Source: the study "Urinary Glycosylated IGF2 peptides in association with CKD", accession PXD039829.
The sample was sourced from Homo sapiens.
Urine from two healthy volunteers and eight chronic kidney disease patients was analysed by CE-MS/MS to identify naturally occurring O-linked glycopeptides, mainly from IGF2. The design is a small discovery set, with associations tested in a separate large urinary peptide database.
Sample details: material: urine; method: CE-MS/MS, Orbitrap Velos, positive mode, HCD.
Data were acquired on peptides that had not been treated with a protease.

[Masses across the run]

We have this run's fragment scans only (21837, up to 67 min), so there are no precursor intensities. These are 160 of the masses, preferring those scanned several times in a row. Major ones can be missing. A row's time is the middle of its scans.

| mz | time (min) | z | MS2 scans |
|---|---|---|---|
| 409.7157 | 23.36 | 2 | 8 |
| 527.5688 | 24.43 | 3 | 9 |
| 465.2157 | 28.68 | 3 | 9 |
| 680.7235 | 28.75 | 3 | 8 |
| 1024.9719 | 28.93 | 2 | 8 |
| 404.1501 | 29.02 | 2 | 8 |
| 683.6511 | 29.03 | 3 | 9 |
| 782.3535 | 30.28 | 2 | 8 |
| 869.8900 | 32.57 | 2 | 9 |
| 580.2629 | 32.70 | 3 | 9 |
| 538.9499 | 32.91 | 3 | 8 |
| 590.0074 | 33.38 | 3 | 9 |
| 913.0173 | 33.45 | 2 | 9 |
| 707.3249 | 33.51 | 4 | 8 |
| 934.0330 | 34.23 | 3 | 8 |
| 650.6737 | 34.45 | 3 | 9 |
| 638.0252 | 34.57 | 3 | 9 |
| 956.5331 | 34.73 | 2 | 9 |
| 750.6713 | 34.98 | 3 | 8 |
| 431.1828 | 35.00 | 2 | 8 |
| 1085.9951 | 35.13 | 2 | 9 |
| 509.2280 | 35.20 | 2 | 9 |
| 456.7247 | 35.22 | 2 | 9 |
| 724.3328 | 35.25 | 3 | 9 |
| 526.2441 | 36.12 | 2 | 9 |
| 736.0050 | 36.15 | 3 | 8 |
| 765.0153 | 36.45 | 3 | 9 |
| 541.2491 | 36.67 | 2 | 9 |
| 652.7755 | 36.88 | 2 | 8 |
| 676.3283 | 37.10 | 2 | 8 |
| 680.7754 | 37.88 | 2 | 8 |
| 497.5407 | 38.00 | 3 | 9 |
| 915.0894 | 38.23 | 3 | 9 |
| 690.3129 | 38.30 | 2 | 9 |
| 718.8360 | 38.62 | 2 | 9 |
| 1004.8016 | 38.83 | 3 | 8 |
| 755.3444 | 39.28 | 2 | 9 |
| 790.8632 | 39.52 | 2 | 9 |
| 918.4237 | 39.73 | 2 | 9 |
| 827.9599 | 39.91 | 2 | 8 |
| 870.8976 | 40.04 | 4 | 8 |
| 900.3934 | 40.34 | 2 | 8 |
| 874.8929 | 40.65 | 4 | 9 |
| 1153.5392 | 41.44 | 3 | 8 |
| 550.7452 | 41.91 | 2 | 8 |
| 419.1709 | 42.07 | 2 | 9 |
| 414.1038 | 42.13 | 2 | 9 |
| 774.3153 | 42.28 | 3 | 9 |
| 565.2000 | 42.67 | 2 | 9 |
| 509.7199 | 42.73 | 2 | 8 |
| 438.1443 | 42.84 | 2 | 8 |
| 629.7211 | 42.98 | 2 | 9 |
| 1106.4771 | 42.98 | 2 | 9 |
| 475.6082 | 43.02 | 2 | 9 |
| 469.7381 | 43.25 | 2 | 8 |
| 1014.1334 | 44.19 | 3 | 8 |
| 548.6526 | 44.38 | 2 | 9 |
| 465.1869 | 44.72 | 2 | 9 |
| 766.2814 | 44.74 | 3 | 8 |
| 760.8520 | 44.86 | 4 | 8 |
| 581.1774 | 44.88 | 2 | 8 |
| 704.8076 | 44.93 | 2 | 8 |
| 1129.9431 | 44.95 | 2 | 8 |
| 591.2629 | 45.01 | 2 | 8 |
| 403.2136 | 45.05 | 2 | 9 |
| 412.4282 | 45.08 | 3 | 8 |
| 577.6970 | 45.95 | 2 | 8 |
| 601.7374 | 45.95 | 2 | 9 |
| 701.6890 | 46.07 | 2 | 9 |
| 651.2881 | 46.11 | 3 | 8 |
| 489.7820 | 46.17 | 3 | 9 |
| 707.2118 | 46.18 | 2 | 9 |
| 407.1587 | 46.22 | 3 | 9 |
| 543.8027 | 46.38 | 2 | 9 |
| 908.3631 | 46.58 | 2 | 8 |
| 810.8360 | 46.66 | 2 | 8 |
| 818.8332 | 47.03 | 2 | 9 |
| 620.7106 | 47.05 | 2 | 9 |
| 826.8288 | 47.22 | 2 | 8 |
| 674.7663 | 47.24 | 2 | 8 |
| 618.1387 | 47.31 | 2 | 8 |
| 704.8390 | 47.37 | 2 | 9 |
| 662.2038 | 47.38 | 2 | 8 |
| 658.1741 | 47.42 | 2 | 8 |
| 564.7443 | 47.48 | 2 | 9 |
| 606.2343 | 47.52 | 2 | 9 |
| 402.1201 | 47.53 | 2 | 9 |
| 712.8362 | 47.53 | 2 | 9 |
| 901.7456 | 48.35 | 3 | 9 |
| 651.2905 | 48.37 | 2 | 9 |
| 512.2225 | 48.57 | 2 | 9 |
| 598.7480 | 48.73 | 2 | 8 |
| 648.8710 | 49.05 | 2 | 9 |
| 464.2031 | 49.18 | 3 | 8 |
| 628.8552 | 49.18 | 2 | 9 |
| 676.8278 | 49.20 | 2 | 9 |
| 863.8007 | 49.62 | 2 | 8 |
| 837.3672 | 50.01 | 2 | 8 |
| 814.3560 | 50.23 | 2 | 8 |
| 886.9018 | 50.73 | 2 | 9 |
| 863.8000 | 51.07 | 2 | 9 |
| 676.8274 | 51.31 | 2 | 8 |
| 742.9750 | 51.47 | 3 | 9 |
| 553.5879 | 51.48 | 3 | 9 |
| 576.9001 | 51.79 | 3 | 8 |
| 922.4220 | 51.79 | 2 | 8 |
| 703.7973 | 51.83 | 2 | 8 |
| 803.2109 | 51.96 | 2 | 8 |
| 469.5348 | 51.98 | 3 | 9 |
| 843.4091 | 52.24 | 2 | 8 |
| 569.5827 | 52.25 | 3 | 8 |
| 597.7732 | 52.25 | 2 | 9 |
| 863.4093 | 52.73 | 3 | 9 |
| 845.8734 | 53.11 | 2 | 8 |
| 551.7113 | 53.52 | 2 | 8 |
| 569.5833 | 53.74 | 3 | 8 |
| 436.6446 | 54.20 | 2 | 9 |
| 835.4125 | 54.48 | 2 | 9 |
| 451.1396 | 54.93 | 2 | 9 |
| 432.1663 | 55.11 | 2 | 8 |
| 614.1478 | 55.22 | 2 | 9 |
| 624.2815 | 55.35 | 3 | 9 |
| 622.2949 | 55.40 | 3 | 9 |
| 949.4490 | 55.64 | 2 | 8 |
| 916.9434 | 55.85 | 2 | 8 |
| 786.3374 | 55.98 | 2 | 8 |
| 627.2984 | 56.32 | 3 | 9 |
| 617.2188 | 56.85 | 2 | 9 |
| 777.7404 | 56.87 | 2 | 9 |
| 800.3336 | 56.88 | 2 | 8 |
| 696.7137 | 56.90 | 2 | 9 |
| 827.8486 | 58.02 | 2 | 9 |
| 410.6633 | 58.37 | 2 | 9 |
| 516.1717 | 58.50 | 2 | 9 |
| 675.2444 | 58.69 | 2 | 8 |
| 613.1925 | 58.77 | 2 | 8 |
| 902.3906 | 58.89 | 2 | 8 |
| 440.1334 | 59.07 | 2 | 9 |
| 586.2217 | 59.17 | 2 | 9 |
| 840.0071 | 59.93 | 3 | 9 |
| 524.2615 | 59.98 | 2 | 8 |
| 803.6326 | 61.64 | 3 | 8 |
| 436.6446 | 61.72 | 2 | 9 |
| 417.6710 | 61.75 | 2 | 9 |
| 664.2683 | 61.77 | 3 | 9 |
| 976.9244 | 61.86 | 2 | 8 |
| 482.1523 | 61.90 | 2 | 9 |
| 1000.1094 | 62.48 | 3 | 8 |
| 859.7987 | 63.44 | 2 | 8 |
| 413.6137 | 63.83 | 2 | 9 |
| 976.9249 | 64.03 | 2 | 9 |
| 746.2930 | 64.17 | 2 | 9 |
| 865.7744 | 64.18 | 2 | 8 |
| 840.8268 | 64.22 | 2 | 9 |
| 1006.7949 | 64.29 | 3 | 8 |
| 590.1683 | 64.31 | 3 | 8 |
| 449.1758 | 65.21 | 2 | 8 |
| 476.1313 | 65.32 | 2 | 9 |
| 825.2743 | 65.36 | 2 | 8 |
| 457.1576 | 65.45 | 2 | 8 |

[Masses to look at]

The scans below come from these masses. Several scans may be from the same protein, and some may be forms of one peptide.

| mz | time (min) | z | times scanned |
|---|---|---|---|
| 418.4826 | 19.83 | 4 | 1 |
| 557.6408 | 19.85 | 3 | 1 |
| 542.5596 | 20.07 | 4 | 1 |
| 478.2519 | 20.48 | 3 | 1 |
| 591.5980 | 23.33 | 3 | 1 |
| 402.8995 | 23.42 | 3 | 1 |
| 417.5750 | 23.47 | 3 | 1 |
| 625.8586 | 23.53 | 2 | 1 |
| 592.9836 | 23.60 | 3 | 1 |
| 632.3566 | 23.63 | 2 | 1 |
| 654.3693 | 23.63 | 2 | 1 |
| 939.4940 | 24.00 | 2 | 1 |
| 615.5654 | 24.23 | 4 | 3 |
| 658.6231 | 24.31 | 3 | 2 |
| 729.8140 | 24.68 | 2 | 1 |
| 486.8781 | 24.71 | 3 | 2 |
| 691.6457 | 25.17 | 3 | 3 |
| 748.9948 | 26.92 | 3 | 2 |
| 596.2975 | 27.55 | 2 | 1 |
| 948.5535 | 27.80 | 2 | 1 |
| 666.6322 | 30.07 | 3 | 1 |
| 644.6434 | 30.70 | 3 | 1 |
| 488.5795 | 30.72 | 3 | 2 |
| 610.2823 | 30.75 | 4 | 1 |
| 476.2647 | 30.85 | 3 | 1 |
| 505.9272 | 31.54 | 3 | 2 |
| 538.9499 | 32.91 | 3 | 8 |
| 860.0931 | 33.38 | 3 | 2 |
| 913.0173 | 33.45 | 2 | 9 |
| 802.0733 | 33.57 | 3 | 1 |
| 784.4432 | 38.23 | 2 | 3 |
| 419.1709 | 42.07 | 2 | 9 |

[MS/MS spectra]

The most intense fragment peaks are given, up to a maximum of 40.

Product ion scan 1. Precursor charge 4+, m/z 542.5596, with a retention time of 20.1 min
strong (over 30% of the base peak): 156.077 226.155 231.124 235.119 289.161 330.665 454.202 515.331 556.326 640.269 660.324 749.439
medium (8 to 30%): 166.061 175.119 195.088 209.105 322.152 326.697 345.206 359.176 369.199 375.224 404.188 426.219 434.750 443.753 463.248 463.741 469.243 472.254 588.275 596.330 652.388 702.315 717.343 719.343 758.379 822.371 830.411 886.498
First choice: STRNENKLLPKHPHLVRQ
Confidence in the match: 0.99
From: Desmoglein-2 (DSG2, Q14126)
Fragment annotation: y5++ = 326.70; y6++ = 375.22; y7++ = 443.75; b8-H2O++ = 463.25; b8-NH3++ = 463.74; b8++ = 472.25; y4+ = 515.33; y9++ = 556.33; b5+ = 588.28; y5+ = 652.39; b6+ = 702.32; y6+ = 749.44; b7+ = 830.41; y7+ = 886.50

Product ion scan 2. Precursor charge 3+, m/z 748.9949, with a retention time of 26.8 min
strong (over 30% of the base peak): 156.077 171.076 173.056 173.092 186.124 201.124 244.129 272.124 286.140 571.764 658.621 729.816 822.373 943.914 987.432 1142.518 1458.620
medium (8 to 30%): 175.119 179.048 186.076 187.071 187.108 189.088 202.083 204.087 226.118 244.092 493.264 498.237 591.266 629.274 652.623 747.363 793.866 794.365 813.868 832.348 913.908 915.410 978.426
First choice: DGVSGGEGKGGSDGGGSHRKEGEE
Confidence in the match: 0.90
From: CD99 antigen (CD99, P14209)
Fragment annotation: b2+ = 173.06; internal-GK = 186.12; internal-GE = 187.07; internal-VS = 187.11; internal-SGG = 202.08; internal-GGE = 244.09; a3+ = 244.13; b3+ = 272.12; y11++ = 571.76; y5+ = 591.27; y12++ = 629.27; y21+++ = 658.62; y15++ = 729.82; y6+ = 747.36; y16++ = 793.87; y16++ isotope = 794.37; y17-NH3++ = 813.87; y17++ = 822.37; y19++ = 915.41; y20++ = 943.91; y21-H2O++ = 978.43; y21++ = 987.43; y11+ = 1142.52; y15+ = 1458.62

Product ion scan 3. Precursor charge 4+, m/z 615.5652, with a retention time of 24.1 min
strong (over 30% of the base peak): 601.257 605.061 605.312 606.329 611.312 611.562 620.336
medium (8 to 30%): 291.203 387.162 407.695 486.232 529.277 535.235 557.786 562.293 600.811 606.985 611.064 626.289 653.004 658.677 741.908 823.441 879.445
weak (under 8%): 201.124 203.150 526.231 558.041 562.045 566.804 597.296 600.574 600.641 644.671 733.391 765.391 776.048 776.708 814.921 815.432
First choice: VDRDDGRYPPRPRPRPPAGGGGGG
Confidence in the match: 0.90
From: Glycoprotein Xg (XG, P55808)
Fragment annotation: internal-DRD = 387.16; b7++ = 407.70; b4+ = 486.23; y22++++ = 562.05; y22++++ isotope = 562.29; y13++ = 566.80; b5+ = 601.26; precursor-H2O++++ = 611.06; precursor-NH3++++ = 611.31; precursor-NH3++++ isotope = 611.56; y19+++ = 620.34; y9+ = 626.29; y20+++ = 658.68; y16-NH3++ = 733.39; y16++ = 741.91; y17-NH3++ = 814.92; y17++ = 823.44; y11+ = 879.45

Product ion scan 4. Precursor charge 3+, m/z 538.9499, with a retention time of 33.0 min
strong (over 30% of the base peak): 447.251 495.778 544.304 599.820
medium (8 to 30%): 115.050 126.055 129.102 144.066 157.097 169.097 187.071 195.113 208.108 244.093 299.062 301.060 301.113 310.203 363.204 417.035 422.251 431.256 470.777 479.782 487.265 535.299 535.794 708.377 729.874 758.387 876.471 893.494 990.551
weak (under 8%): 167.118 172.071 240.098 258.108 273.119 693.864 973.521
First choice: VGGGEQPPPAPAPRRE
Confidence in the match: 0.90
From: Xylosyltransferase 1 (XYLT1, Q86Y38)
Fragment annotation: internal-GG = 115.05; a2+ = 129.10; b2+ = 157.10; internal-PP-CO = 167.12; internal-PA = 169.10; internal-GGG = 172.07; internal-GE = 187.07; internal-PP = 195.11; internal-EQ-H2O = 240.10; internal-GGE = 244.09; internal-EQ = 258.11; internal-GGGE = 301.11; y6++ = 363.20; internal-PAPR = 422.25; y8++ = 447.25; y9-NH3++ = 487.27; y9++ = 495.78; y10-H2O++ = 535.30; y10-NH3++ = 535.79; y10++ = 544.30; y11-NH3++ = 599.82; y6-NH3+ = 708.38; y14++ = 729.87; y15++ = 758.39; y8-NH3+ = 876.47; y8+ = 893.49; y9-NH3+ = 973.52; y9+ = 990.55

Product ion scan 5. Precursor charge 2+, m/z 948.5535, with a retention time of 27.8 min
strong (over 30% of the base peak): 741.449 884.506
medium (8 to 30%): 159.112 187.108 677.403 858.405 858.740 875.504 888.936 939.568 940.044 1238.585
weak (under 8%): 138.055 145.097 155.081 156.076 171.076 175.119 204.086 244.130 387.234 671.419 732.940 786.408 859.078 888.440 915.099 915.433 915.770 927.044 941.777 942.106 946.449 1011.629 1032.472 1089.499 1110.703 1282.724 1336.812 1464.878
First choice: SVIDQSRVLNLGPITRK
Confidence in the match: 0.90
From: Uromodulin (UMOD, P07911)
Fragment annotation: a2+ = 159.11; b2+ = 187.11; y3-NH3+ = 387.23; y6+ = 671.42; y13-NH3++ = 732.94; y13++ = 741.45; b7+ = 786.41; b16++ = 875.50; precursor-NH3++ = 940.04; y9+ = 1011.63; y10+ = 1110.70; b12+ = 1282.72; y12-NH3+ = 1336.81; y13-NH3+ = 1464.88

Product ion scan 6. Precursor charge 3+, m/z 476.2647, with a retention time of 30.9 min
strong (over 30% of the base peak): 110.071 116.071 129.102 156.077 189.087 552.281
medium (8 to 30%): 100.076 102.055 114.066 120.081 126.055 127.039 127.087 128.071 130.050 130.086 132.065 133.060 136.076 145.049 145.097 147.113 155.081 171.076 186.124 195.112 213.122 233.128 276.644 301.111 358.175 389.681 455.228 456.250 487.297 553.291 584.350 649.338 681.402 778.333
First choice: YPPPPPPPPPSRK
Confidence in the match: 0.99
From: Probable ATP-dependent RNA helicase DDX17 (DDX17, Q92841)
Fragment annotation: y1-H2O+ = 129.10; y1-NH3+ = 130.09; imm. Y = 136.08; y1+ = 147.11; a2+ = 233.13; b3+ = 358.18; b4+ = 455.23; y4+ = 487.30; b5+ = 552.28; y5+ = 584.35; b6+ = 649.34; y6+ = 681.40

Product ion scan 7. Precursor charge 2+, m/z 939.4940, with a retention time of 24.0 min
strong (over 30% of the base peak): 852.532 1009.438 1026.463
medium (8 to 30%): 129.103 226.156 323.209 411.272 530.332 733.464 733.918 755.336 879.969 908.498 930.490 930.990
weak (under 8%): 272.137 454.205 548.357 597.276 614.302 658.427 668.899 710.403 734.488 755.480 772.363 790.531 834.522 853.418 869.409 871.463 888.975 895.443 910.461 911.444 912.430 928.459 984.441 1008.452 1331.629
First choice: [Acetyl]-SAPDEGRRDPPKPKGKT
Confidence in the match: 0.99
From: Perilipin-4 (PLIN4, Q96Q06)
Fragment annotation: internal-PK = 226.16; internal-RD = 272.14; internal-PPK = 323.21; internal-KPKG = 411.27; y5+ = 530.33; internal-PPKPK = 548.36; y6+ = 658.43; y12++ = 668.90; b7+ = 755.34; y7+ = 755.48; y8-H2O+ = 834.52; y8+ = 852.53; b16-NH3++ = 871.46; b16++ = 879.97; b8+ = 911.44; precursor-H2O++ = 930.49; precursor-NH3++ = 930.99; b9-H2O+ = 1008.45; b9-NH3+ = 1009.44; b9+ = 1026.46; b12-NH3+ = 1331.63

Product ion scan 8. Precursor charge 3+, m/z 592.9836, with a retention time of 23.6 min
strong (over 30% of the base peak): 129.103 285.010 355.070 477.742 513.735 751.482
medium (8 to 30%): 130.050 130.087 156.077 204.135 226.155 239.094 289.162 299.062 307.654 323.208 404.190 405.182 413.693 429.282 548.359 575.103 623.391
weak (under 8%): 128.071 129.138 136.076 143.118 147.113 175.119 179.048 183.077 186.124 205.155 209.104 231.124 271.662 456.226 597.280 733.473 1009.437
First choice: [Acetyl]-SAPDEGRRDPPKPKGK
Confidence in the match: 0.90
From: Perilipin-4 (PLIN4, Q96Q06)
Fragment annotation: y1-H2O+ = 129.10; b1+ = 130.05; y1-NH3+ = 130.09; y1+ = 147.11; b2-H2O+ = 183.08; y2-H2O+ = 186.12; y2+ = 204.14; internal-PPK = 323.21; y4+ = 429.28; b8++ = 456.23; b9++ = 513.74; internal-PPKPK = 548.36; y7+ = 751.48; b9-NH3+ = 1009.44

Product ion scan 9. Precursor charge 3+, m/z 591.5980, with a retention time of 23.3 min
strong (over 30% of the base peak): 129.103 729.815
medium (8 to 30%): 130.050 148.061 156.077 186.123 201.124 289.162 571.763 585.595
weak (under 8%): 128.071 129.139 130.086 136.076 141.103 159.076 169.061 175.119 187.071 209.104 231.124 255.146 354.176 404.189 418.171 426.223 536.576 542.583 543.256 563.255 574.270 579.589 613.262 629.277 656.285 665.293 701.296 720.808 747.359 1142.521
Compared with scan 2, the neutral mass is about 472.19 Da lighter. Shared peaks include scan 2's y6+, y11+, y11++, y12++ and y15++.
First choice: EGKGGSDGGGSHRKEGEE
Confidence in the match: 0.90
From: CD99 antigen (CD99, P14209)
Fragment annotation: y1-H2O+ = 130.05; y1+ = 148.06; a2+ = 159.08; b2-H2O+ = 169.06; b2+ = 187.07; b4-H2O+ = 354.18; y10++ = 543.26; y11-NH3++ = 563.26; y11++ = 571.76; precursor-H2O+++ = 585.60; b7-H2O+ = 613.26; y12++ = 629.28; y15-H2O++ = 720.81; y15++ = 729.82; y6+ = 747.36; y11+ = 1142.52

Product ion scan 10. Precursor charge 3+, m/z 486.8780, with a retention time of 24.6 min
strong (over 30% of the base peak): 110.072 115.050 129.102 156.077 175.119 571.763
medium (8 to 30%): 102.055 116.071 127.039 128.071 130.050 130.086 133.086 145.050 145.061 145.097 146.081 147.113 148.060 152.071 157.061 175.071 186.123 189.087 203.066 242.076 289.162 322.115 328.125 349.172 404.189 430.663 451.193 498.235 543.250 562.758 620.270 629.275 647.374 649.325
Compared with scan 9, this peptide measures about 314.16 Da lighter. Shared peaks include scan 9's y1+, y10++, y11++ and y12++.
First choice: GGSDGGGSHRKEGEE
Confidence in the match: 0.90
From: CD99 antigen (CD99, P14209)
Fragment annotation: imm. E = 102.06; imm. H = 110.07; b2+ = 115.05; y1-H2O+ = 130.05; y1+ = 148.06; y10++ = 543.25; y11-H2O++ = 562.76; y11++ = 571.76; y12-H2O++ = 620.27; y12++ = 629.28

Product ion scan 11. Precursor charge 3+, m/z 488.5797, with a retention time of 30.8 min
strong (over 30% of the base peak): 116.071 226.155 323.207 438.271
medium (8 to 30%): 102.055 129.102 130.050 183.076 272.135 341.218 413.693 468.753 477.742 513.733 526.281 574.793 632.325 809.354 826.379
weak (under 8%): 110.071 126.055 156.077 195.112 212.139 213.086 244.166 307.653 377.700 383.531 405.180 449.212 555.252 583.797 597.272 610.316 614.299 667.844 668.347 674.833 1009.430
Compared with scan 8, this peptide measures about 313.21 Da lighter. Recurring here: that scan's b1+ and b9++. Moved by the same mass: that scan's y4+ to 116.07 (y1+ here), y7+ to 438.27 (y4+ here).
First choice: [Acetyl]-SAPDEGRRDPPKP
Confidence in the match: 0.99
From: Perilipin-4 (PLIN4, Q96Q06)
Fragment annotation: a1+ = 102.06; y1+ = 116.07; b1+ = 130.05; b2-H2O+ = 183.08; internal-PP = 195.11; internal-PD = 213.09; y2-H2O+ = 226.16; y2+ = 244.17; internal-RD = 272.14; y3-H2O+ = 323.21; y3+ = 341.22; y4+ = 438.27; b9++ = 513.73; y9++ = 526.28; internal-PDEGR = 555.25; y10-H2O++ = 574.79; y10++ = 583.80; y11++ = 632.33; y12++ = 667.84; y12++ isotope = 668.35; b12++ = 674.83; b9-NH3+ = 1009.43

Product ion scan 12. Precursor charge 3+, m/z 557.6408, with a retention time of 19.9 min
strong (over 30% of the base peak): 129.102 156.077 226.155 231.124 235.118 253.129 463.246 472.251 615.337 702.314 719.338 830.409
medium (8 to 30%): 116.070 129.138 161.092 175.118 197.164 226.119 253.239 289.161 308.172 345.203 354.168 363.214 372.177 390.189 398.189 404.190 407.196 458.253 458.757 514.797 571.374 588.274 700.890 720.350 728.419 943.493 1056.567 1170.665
Relative to scan 1, the neutral mass is about 496.31 Da lighter. Recurring here: that scan's b5+, b6+, b7+ and b8++. Moved by the same mass, divided by the ion's charge: scan 1's y5+ to 156.08 (y1+ here), y6+ to 253.13 (y2+ here), y7+ to 390.19 (y3+ here), y9++ to 308.17 (y5++ here).
First choice: STRNENKLLPKHPH
Confidence in the match: 0.99
From: Desmoglein-2 (DSG2, Q14126)
Fragment annotation: y1+ = 156.08; a2+ = 161.09; internal-PK = 226.16; y2-H2O+ = 235.12; y2+ = 253.13; y5++ = 308.17; internal-PKH = 363.21; y3-H2O+ = 372.18; y3+ = 390.19; b7-NH3++ = 407.20; b8-H2O++ = 463.25; b8++ = 472.25; b5+ = 588.27; y5+ = 615.34; b12-H2O++ = 700.89; b6+ = 702.31; y6+ = 728.42; b7+ = 830.41; b8+ = 943.49; b9+ = 1056.57

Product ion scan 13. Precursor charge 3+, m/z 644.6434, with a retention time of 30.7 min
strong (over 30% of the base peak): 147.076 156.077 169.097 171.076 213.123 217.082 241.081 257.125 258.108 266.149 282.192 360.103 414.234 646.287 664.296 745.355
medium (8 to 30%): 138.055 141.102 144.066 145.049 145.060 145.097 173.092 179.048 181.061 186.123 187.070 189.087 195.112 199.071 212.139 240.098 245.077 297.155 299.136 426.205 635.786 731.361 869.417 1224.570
First choice: DEDLSHRNKEPPAPAQQ
Confidence in the match: 0.90
From: Putative divalent cation/proton antiporter TMEM165 (TMEM165, Q9HC07)
Fragment annotation: y1+ = 147.08; a2+ = 217.08; b2+ = 245.08; y2-H2O+ = 257.13; y2-NH3+ = 258.11; internal-PPA = 266.15; internal-PAQ = 297.16; b3+ = 360.10; b13++ = 745.36; b10+ = 1224.57

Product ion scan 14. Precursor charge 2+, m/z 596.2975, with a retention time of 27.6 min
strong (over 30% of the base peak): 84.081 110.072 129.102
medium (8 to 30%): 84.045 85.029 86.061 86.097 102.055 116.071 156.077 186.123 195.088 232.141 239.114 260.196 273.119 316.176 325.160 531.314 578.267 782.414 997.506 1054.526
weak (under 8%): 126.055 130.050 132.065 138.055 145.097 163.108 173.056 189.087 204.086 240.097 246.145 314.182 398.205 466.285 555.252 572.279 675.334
First choice: HGGSAPLPQDRG
Confidence in the match: 0.90
From: Sortilin-related receptor (SORL1, Q92673)
Fragment annotation: imm. Q-NH3 = 84.05; imm. L/I = 86.10; imm. H = 110.07; b2+ = 195.09; y2+ = 232.14; internal-GGSA = 273.12; y5-NH3+ = 555.25; y5+ = 572.28; y7+ = 782.41; y10+ = 997.51; y11+ = 1054.53

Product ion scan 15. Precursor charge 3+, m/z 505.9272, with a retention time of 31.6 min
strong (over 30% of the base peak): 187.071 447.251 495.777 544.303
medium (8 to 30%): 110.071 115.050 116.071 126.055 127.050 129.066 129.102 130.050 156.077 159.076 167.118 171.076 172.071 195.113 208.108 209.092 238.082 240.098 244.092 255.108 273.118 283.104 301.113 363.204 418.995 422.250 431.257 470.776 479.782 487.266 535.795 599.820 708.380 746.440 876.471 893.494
Relative to scan 4, this peptide measures about 99.07 Da lighter. Shared peaks include that scan's y6++, y8+, y8++, y9++ and y10++.
First choice: GGGEQPPPAPAPRRE
Confidence in the match: 0.99
From: Xylosyltransferase 1 (XYLT1, Q86Y38)
Fragment annotation: b2+ = 115.05; y1-H2O+ = 130.05; internal-GE-CO = 159.08; internal-PP-CO = 167.12; b3+ = 172.07; internal-GE = 187.07; internal-PP = 195.11; internal-GGE = 244.09; a4+ = 273.12; b4-H2O+ = 283.10; b4+ = 301.11; y6++ = 363.20; internal-PAPR = 422.25; y8++ = 447.25; y9-NH3++ = 487.27; y9++ = 495.78; y10-NH3++ = 535.80; y10++ = 544.30; y11-NH3++ = 599.82; y6-NH3+ = 708.38; y8-NH3+ = 876.47; y8+ = 893.49

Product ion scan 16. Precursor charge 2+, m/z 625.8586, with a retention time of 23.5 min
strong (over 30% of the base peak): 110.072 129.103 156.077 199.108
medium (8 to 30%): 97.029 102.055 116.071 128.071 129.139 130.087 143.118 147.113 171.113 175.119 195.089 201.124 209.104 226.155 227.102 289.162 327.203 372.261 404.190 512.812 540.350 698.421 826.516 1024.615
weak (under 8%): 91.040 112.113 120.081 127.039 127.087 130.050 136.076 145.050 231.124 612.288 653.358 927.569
First choice: PEPTKSAPAPKK
Confidence in the match: 0.99
From: Histone H2B type 1-D (H2BC5, P58876)
Fragment annotation: imm. E = 102.06; y1-H2O+ = 129.10; y1-NH3+ = 130.09; y1+ = 147.11; a2+ = 199.11; b2+ = 227.10; internal-PTK = 327.20; y3+ = 372.26; y10++ = 512.81; y5+ = 540.35; y7+ = 698.42; y8+ = 826.52; y9+ = 927.57; y10+ = 1024.62

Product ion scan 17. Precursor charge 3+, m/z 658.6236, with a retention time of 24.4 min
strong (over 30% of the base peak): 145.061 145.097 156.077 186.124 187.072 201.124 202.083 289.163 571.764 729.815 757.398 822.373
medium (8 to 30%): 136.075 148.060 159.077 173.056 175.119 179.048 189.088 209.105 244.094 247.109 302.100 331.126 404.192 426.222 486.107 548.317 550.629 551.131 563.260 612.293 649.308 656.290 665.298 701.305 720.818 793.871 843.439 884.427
Against scan 9, the neutral mass is about 201.08 Da heavier. Shared peaks include that scan's y1+, y11++ and y15++.
First choice: SGGEGKGGSDGGGSHRKEGEE
Confidence in the match: 0.90
From: CD99 antigen (CD99, P14209)
Fragment annotation: b2+ = 145.06; y1+ = 148.06; b3+ = 202.08; internal-GGE = 244.09; b4+ = 331.13; y11++ = 571.76; y14++ = 701.31; y15++ = 729.82; y17++ = 822.37; y7+ = 884.43

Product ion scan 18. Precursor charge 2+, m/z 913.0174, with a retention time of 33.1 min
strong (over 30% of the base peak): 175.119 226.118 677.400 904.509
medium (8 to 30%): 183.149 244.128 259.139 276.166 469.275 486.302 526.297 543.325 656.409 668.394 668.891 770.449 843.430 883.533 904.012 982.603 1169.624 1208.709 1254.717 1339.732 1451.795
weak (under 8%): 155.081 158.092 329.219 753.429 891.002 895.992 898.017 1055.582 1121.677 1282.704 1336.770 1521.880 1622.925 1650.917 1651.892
First choice: GSVIDQSRVLNLGPITR
Confidence in the match: 0.99
From: Uromodulin (UMOD, P07911)
Fragment annotation: internal-GP = 155.08; y1-NH3+ = 158.09; y1+ = 175.12; b3-H2O+ = 226.12; b3+ = 244.13; y2-NH3+ = 259.14; y2+ = 276.17; y4-NH3+ = 469.28; y4+ = 486.30; y5-NH3+ = 526.30; y5+ = 543.33; y6+ = 656.41; y12-H2O++ = 668.39; y12-NH3++ = 668.89; y12++ = 677.40; y7-NH3+ = 753.43; y7+ = 770.45; b8+ = 843.43; y8+ = 883.53; precursor-H2O++ = 904.01; precursor-NH3++ = 904.51; y9+ = 982.60; b10+ = 1055.58; y10-NH3+ = 1121.68; b11+ = 1169.62; y11-NH3+ = 1208.71; a12+ = 1254.72; b12+ = 1282.70; y12-NH3+ = 1336.77; b13+ = 1339.73; y13-NH3+ = 1451.80; a16+ = 1622.93; b16+ = 1650.92

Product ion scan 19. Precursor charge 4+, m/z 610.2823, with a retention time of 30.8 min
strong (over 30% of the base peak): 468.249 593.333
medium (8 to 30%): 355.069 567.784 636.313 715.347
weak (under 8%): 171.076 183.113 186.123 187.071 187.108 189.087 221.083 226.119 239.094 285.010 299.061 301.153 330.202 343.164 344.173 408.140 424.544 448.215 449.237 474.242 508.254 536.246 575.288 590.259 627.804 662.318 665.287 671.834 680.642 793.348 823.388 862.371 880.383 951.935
First choice: [Gln->pyro-Glu]-QVSTHEQSESAHGRTGTSTGGRQG
Confidence in the match: 0.99
From: Filaggrin (FLG, P20930), a common contaminant
Fragment annotation: a2+ = 183.11; y2-NH3+ = 187.07; y13+++ = 424.54; y5+ = 474.24; a5+ = 508.25; b5+ = 536.25; y12++ = 567.78; y6+ = 575.29; y13-NH3++ = 627.80; y13++ = 636.31; y7+ = 662.32; b6+ = 665.29; y14++ = 671.83; y20+++ = 680.64; y15++ = 715.35; b7+ = 793.35; y17++ = 823.39; b8-H2O+ = 862.37; b8+ = 880.38; y19++ = 951.94

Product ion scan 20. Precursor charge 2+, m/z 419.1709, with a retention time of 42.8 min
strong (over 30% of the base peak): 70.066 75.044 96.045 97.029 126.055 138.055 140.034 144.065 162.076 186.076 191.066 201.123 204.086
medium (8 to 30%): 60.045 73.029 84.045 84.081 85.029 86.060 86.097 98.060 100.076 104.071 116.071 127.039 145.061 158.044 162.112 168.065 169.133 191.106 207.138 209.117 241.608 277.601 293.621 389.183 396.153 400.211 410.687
First choice: no reliable match

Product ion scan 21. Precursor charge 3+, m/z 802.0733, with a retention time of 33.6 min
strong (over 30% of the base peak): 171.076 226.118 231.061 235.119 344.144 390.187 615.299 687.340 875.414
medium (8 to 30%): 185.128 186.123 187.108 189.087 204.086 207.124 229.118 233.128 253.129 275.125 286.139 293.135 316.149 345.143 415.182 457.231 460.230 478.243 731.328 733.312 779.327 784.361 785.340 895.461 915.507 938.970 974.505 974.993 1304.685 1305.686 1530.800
First choice: DDILASPPRLPEPQPYPGAPHH
Confidence in the match: 0.90
From: Collagen alpha-1(XVIII) chain (COL18A1, P39060)
Fragment annotation: internal-LA = 185.13; internal-PH-CO = 207.12; internal-PQ = 226.12; internal-DI = 229.12; b2+ = 231.06; internal-PH = 235.12; y2-H2O+ = 275.13; y2+ = 293.14; a3+ = 316.15; b3+ = 344.14; y3+ = 390.19; b4+ = 457.23; internal-PGAPH = 460.23; b6+ = 615.30; y8+ = 875.41; b16++ = 895.46; y17++ = 938.97; y18++ = 974.51; b12+ = 1304.69; b12+ isotope = 1305.69

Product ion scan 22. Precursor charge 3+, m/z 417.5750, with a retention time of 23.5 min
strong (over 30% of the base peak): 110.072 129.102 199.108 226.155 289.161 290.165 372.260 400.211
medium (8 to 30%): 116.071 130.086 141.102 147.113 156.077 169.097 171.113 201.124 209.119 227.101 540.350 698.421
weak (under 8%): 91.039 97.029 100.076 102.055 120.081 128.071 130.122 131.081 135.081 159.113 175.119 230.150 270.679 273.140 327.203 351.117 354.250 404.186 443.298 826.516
Same neutral mass as scan 16, at another charge and at about the same time. Shared peaks include scan 16's b2+, y1+, y3+, y5+, y7+ and y8+.
First choice: PEPTKSAPAPKK
Confidence in the match: 0.99
From: Histone H2B type 1-D (H2BC5, P58876)
Fragment annotation: imm. E = 102.06; y1-H2O+ = 129.10; y1-NH3+ = 130.09; y1+ = 147.11; a2+ = 199.11; b2+ = 227.10; y5++ = 270.68; internal-PTK = 327.20; y3-H2O+ = 354.25; y3+ = 372.26; y4+ = 443.30; y5+ = 540.35; y7+ = 698.42; y8+ = 826.52

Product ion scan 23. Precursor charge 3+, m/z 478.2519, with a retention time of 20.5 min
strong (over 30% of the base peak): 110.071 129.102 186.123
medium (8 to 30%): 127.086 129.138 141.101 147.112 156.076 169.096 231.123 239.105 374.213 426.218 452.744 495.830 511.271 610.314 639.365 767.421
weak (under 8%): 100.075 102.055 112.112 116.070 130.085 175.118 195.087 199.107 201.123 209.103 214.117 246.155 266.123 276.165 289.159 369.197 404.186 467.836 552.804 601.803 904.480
First choice: NVDSLHQKHQRA
Confidence in the match: 0.99
From: Disintegrin and metalloproteinase domain-containing protein 10 (ADAM10, O14672)
Fragment annotation: imm. H = 110.07; a2+ = 186.12; internal-SL = 201.12; b2+ = 214.12; y2+ = 246.16; internal-HQ = 266.12; y3+ = 374.21; y7++ = 452.74; y4+ = 511.27; y9++ = 552.80; y10-NH3++ = 601.80; y10++ = 610.31; y5+ = 639.37; y6+ = 767.42; y7+ = 904.48

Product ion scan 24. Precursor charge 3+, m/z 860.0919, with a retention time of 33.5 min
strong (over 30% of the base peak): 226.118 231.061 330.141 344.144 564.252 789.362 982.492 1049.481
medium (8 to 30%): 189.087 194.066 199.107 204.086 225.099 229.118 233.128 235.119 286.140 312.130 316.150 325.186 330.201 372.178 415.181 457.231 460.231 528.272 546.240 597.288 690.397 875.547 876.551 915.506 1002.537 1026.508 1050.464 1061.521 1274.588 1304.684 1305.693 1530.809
Compared with scan 21, this peptide measures about 174.06 Da heavier. The peaks in common include scan 21's b2+, b3+, b4+ and b12+. Shifted by that mass, divided by the ion's charge: that scan's y3+ to 564.25 (y5+ here), y8+ to 1049.48 (y10+ here), y18++ to 1061.52 (y20++ here).
First choice: DDILASPPRLPEPQPYPGAPHHSS
Confidence in the match: 0.90
From: Collagen alpha-1(XVIII) chain (COL18A1, P39060)
Fragment annotation: y4-H2O++ = 225.10; internal-PQ = 226.12; internal-DI = 229.12; b2+ = 231.06; internal-PH = 235.12; y3-H2O+ = 312.13; a3+ = 316.15; y3+ = 330.14; b3+ = 344.14; internal-PHH = 372.18; b4+ = 457.23; internal-PGAPH = 460.23; b5+ = 528.27; y5-H2O+ = 546.24; y5+ = 564.25; b6-H2O+ = 597.29; internal-PPRLPE = 690.40; y8+ = 789.36; y18++ = 982.49; y10+ = 1049.48; y20++ = 1061.52; y12+ = 1274.59; b12+ = 1304.68; b12+ isotope = 1305.69

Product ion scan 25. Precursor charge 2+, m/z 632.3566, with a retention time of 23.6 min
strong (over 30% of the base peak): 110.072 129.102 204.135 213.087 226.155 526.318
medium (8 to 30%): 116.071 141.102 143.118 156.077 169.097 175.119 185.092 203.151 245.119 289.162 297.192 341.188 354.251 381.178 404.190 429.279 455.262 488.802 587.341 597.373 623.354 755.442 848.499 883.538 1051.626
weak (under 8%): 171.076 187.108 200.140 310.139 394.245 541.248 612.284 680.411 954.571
First choice: PDPAKSAPAPKKG
Confidence in the match: 0.99
From: Histone H2B type 1-H (H2BC9, Q93079) (or a close relative)
Fragment annotation: a2+ = 185.09; y2-NH3+ = 187.11; y2+ = 204.14; b2+ = 213.09; internal-PAK = 297.19; b3+ = 310.14; internal-PKK = 354.25; b4+ = 381.18; internal-PAPK = 394.25; y4+ = 429.28; internal-PAKSA = 455.26; y11++ = 526.32; y6+ = 597.37; precursor-H2O++ = 623.35; y8+ = 755.44; y9+ = 883.54; y10+ = 954.57; y11+ = 1051.63

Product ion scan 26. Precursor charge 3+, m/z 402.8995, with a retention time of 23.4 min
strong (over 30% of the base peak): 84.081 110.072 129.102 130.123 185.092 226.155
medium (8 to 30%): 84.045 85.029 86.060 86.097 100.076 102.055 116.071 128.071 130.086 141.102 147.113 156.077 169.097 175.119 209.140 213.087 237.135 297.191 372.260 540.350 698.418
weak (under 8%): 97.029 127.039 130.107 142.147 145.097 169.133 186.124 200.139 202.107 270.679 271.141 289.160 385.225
Against scan 25, the neutral mass is about 57.02 Da lighter. Recurring here: scan 25's b2+. Moved by the same mass: that scan's y2+ to 147.11 (y1+ here), y4+ to 372.26 (y3+ here), y6+ to 540.35 (y5+ here), y8+ to 698.42 (y7+ here).
First choice: PDPAKSAPAPKK
Confidence in the match: 0.90
From: Histone H2B type 1-H (H2BC9, Q93079) (or a close relative)
Fragment annotation: imm. K-NH3 = 84.08; y1-H2O+ = 129.10; y1-NH3+ = 130.09; y1-H2O+ isotope = 130.11; y1+ = 147.11; a2+ = 185.09; b2+ = 213.09; y5++ = 270.68; internal-PAK = 297.19; y3+ = 372.26; y5+ = 540.35; y7+ = 698.42

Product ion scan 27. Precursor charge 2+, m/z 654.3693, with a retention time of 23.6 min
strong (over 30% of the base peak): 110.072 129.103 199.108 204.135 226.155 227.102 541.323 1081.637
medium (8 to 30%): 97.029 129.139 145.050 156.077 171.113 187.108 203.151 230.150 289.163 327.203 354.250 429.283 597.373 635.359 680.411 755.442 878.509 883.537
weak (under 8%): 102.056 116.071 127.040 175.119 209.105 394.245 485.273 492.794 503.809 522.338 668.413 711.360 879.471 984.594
Relative to scan 22, the neutral mass is about 57.02 Da heavier. The peaks in common include scan 22's b2+. Moved by the same mass: that scan's y1+ to 204.14 (y2+ here), y3+ to 429.28 (y4+ here), y5+ to 597.37 (y6+ here), y7+ to 755.44 (y8+ here), y8+ to 883.54 (y9+ here).
First choice: PEPTKSAPAPKKG
Confidence in the match: 0.99
From: Histone H2B type 1-D (H2BC5, P58876)
Fragment annotation: imm. E = 102.06; y2-NH3+ = 187.11; a2+ = 199.11; y2+ = 204.14; internal-PK = 226.16; b2+ = 227.10; internal-TK = 230.15; internal-PTK = 327.20; internal-PKK = 354.25; internal-PAPK = 394.25; y4+ = 429.28; internal-PTKSA = 485.27; y10++ = 492.79; internal-PAPKK = 522.34; y11++ = 541.32; y6+ = 597.37; y7+ = 668.41; y8+ = 755.44; y9+ = 883.54; y10+ = 984.59; y11+ = 1081.64

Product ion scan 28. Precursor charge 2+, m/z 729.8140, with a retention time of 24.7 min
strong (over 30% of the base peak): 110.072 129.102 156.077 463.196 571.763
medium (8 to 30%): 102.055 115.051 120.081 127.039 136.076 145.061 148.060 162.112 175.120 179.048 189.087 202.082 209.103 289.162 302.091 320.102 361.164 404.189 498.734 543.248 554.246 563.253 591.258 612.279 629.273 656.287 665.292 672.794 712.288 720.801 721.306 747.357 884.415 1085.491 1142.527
Same neutral mass as scan 10, at another charge and at about the same time. The peaks in common include that scan's b2+, y1+, y10++, y11++ and y12++.
First choice: GGSDGGGSHRKEGEE
Confidence in the match: 0.99
From: CD99 antigen (CD99, P14209)
Fragment annotation: imm. E = 102.06; imm. H = 110.07; b2+ = 115.05; internal-GS = 145.06; y1+ = 148.06; b3+ = 202.08; b11++ = 498.73; y10++ = 543.25; b12-H2O++ = 554.25; b12++ = 563.25; y11++ = 571.76; y5+ = 591.26; y12++ = 629.27; b14++ = 656.29; y13++ = 672.79; precursor-H2O++ = 720.80; precursor-NH3++ = 721.31; y6+ = 747.36; y7+ = 884.42; y10+ = 1085.49; y11+ = 1142.53

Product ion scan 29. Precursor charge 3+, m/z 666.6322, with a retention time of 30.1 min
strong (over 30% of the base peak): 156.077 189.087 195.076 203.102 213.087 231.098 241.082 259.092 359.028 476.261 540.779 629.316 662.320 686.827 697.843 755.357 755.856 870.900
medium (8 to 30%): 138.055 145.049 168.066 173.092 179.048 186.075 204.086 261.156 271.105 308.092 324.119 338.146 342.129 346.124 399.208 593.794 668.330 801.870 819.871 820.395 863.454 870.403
First choice: EETEDANEEAPLRDRSH
Confidence in the match: 0.99
From: Sarcalumenin (SRL, Q86TD4)
Fragment annotation: y1+ = 156.08; a2+ = 231.10; b2-H2O+ = 241.08; b2+ = 259.09; b3-H2O+ = 342.13; internal-TED = 346.12; y3+ = 399.21; y8++ = 476.26; y9++ = 540.78; y11++ = 662.32; y12++ = 697.84; y13++ = 755.36; y13++ isotope = 755.86; y14++ = 819.87; y7-NH3+ = 863.45; y15++ = 870.40; y15++ isotope = 870.90

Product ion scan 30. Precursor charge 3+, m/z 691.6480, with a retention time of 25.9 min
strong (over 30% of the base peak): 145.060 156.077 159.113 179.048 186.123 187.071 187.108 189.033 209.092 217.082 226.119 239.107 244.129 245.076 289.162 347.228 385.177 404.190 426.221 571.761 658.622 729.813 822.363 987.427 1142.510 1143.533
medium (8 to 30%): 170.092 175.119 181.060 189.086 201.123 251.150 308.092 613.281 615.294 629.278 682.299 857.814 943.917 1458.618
Compared with scan 17, the neutral mass is about 99.07 Da heavier. Shared peaks include that scan's y11++, y15++ and y17++. Moved by the same mass: that scan's b2+ to 244.13 (b3+ here).
First choice: VSGGEGKGGSDGGGSHRKEGEE
Confidence in the match: 0.90
From: CD99 antigen (CD99, P14209)
Fragment annotation: a2+ = 159.11; b2+ = 187.11; b3-H2O+ = 226.12; b3+ = 244.13; y11++ = 571.76; y12++ = 629.28; y21+++ = 658.62; y15++ = 729.81; y17++ = 822.36; y20++ = 943.92; y21++ = 987.43; y11+ = 1142.51; y15+ = 1458.62

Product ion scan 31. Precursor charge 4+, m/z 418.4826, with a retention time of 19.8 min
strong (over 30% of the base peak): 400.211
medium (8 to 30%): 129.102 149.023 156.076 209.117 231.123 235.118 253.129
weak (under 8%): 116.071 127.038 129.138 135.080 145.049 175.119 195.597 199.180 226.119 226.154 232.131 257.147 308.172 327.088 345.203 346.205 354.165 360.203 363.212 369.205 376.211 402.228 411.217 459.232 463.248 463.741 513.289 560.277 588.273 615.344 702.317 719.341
The same neutral mass as scan 12, at another charge and at about the same time. Shared peaks include scan 12's b5+, b6+, y1+, y2+ and y5++.
First choice: STRNENKLLPKHPH
Confidence in the match: 0.99
From: Desmoglein-2 (DSG2, Q14126)
Fragment annotation: y1+ = 156.08; y3++ = 195.60; y2-H2O+ = 235.12; y2+ = 253.13; y5++ = 308.17; b4+ = 459.23; b8-H2O++ = 463.25; b8-NH3++ = 463.74; a5+ = 560.28; b5+ = 588.27; b6+ = 702.32

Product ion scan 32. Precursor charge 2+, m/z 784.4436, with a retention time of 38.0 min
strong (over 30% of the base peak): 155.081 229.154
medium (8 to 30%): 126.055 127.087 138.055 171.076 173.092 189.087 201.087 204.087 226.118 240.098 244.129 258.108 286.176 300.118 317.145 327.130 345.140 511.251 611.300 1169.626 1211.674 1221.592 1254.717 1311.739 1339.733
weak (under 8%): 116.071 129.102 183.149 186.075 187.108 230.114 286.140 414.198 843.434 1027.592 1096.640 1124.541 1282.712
Against scan 18, the neutral mass is about 257.15 Da lighter. Recurring here: scan 18's b3+, b8+, b11+, b12+ and b13+. Shifted by that mass: scan 18's y4+ to 229.15 (y2+ here), y5+ to 286.18 (y3+ here).
First choice: GSVIDQSRVLNLGPI
Confidence in the match: 0.99
From: Uromodulin (UMOD, P07911)
Fragment annotation: b3-H2O+ = 226.12; y2+ = 229.15; b3+ = 244.13; y3+ = 286.18; b8+ = 843.43; y10+ = 1096.64; b11+ = 1169.63; y11+ = 1211.67; a12+ = 1254.72; b12+ = 1282.71; a13+ = 1311.74; b13+ = 1339.73

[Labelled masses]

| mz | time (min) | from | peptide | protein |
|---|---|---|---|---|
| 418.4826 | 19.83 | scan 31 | STRNENKLLPKHPH | DSG2 |
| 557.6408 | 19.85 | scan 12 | STRNENKLLPKHPH | DSG2 |
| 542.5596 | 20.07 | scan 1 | STRNENKLLPKHPHLVRQ | DSG2 |
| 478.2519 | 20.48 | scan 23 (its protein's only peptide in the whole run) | NVDSLHQKHQRA | ADAM10 (rests on one peptide) |
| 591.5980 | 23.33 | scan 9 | EGKGGSDGGGSHRKEGEE | CD99 |
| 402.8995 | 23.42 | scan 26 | PDPAKSAPAPKK | H2BC9 (or a close relative) |
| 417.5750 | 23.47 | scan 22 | PEPTKSAPAPKK | H2BC5 |
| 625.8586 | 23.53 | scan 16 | PEPTKSAPAPKK | H2BC5 |
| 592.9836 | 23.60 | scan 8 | [Acetyl]-SAPDEGRRDPPKPKGK | PLIN4 |
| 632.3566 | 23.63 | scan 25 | PDPAKSAPAPKKG | H2BC9 (or a close relative) |
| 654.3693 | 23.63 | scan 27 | PEPTKSAPAPKKG | H2BC5 |
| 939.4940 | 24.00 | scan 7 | [Acetyl]-SAPDEGRRDPPKPKGKT | PLIN4 |
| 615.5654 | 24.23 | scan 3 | VDRDDGRYPPRPRPRPPAGGGGGG | XG |
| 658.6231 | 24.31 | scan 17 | SGGEGKGGSDGGGSHRKEGEE | CD99 |
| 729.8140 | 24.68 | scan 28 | GGSDGGGSHRKEGEE | CD99 |
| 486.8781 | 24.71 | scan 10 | GGSDGGGSHRKEGEE | CD99 |
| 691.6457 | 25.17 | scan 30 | VSGGEGKGGSDGGGSHRKEGEE | CD99 |
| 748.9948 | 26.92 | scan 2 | DGVSGGEGKGGSDGGGSHRKEGEE | CD99 |
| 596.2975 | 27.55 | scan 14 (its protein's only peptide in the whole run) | HGGSAPLPQDRG | SORL1 (rests on one peptide) |
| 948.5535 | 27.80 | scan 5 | SVIDQSRVLNLGPITRK | UMOD |
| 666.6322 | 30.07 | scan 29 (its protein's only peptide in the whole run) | EETEDANEEAPLRDRSH | SRL (rests on one peptide) |
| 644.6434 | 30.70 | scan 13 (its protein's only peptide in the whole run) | DEDLSHRNKEPPAPAQQ | TMEM165 (rests on one peptide) |
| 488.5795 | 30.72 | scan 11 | [Acetyl]-SAPDEGRRDPPKP | PLIN4 |
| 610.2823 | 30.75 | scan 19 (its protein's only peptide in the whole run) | [Gln->pyro-Glu]-QVSTHEQSESAHGRTGTSTGGRQG | FLG, a contaminant (rests on one peptide) |
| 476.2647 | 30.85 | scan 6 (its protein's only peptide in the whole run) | YPPPPPPPPPSRK | DDX17 (rests on one peptide) |
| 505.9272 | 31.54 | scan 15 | GGGEQPPPAPAPRRE | XYLT1 |
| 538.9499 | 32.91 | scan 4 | VGGGEQPPPAPAPRRE | XYLT1 |
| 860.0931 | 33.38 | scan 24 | DDILASPPRLPEPQPYPGAPHHSS | COL18A1 |
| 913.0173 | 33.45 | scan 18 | GSVIDQSRVLNLGPITR | UMOD |
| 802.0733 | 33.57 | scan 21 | DDILASPPRLPEPQPYPGAPHH | COL18A1 |
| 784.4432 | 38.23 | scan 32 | GSVIDQSRVLNLGPI | UMOD |
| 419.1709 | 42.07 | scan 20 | unknown | - |

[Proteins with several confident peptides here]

- Scans 1, 12 and 31: 2 peptides of Desmoglein-2 (DSG2, Q14126). These scans cover residues 30-47 of its 1118 residues.
- Scans 2, 9, 10, 17, 28 and 30: 5 peptides of CD99 antigen (CD99, P14209). These scans cover residues 97-120 of its 185 residues.
- Scans 4 and 15: 2 peptides of Xylosyltransferase 1 (XYLT1, Q86Y38). These scans cover residues 51-66 of its 959 residues.
- Scans 5, 18 and 32: 3 peptides of Uromodulin (UMOD, P07911). These scans cover residues 590-607 of its 640 residues.
- Scans 7, 8 and 11: 3 peptides of Perilipin-4 (PLIN4, Q96Q06). These scans cover residues 2-18 of its 1371 residues.
- Scans 16, 22 and 27: 2 peptides of Histone H2B type 1-D (H2BC5, P58876). These scans cover residues 2-14 of its 126 residues.
- Scans 21 and 24: 2 peptides of Collagen alpha-1(XVIII) chain (COL18A1, P39060). These scans cover residues 1534-1557 of its 1754 residues.
- Scans 25 and 26: 2 peptides of Histone H2B type 1-H (H2BC9, Q93079). These scans cover residues 2-14 of its 126 residues. Each could also come from a close relative.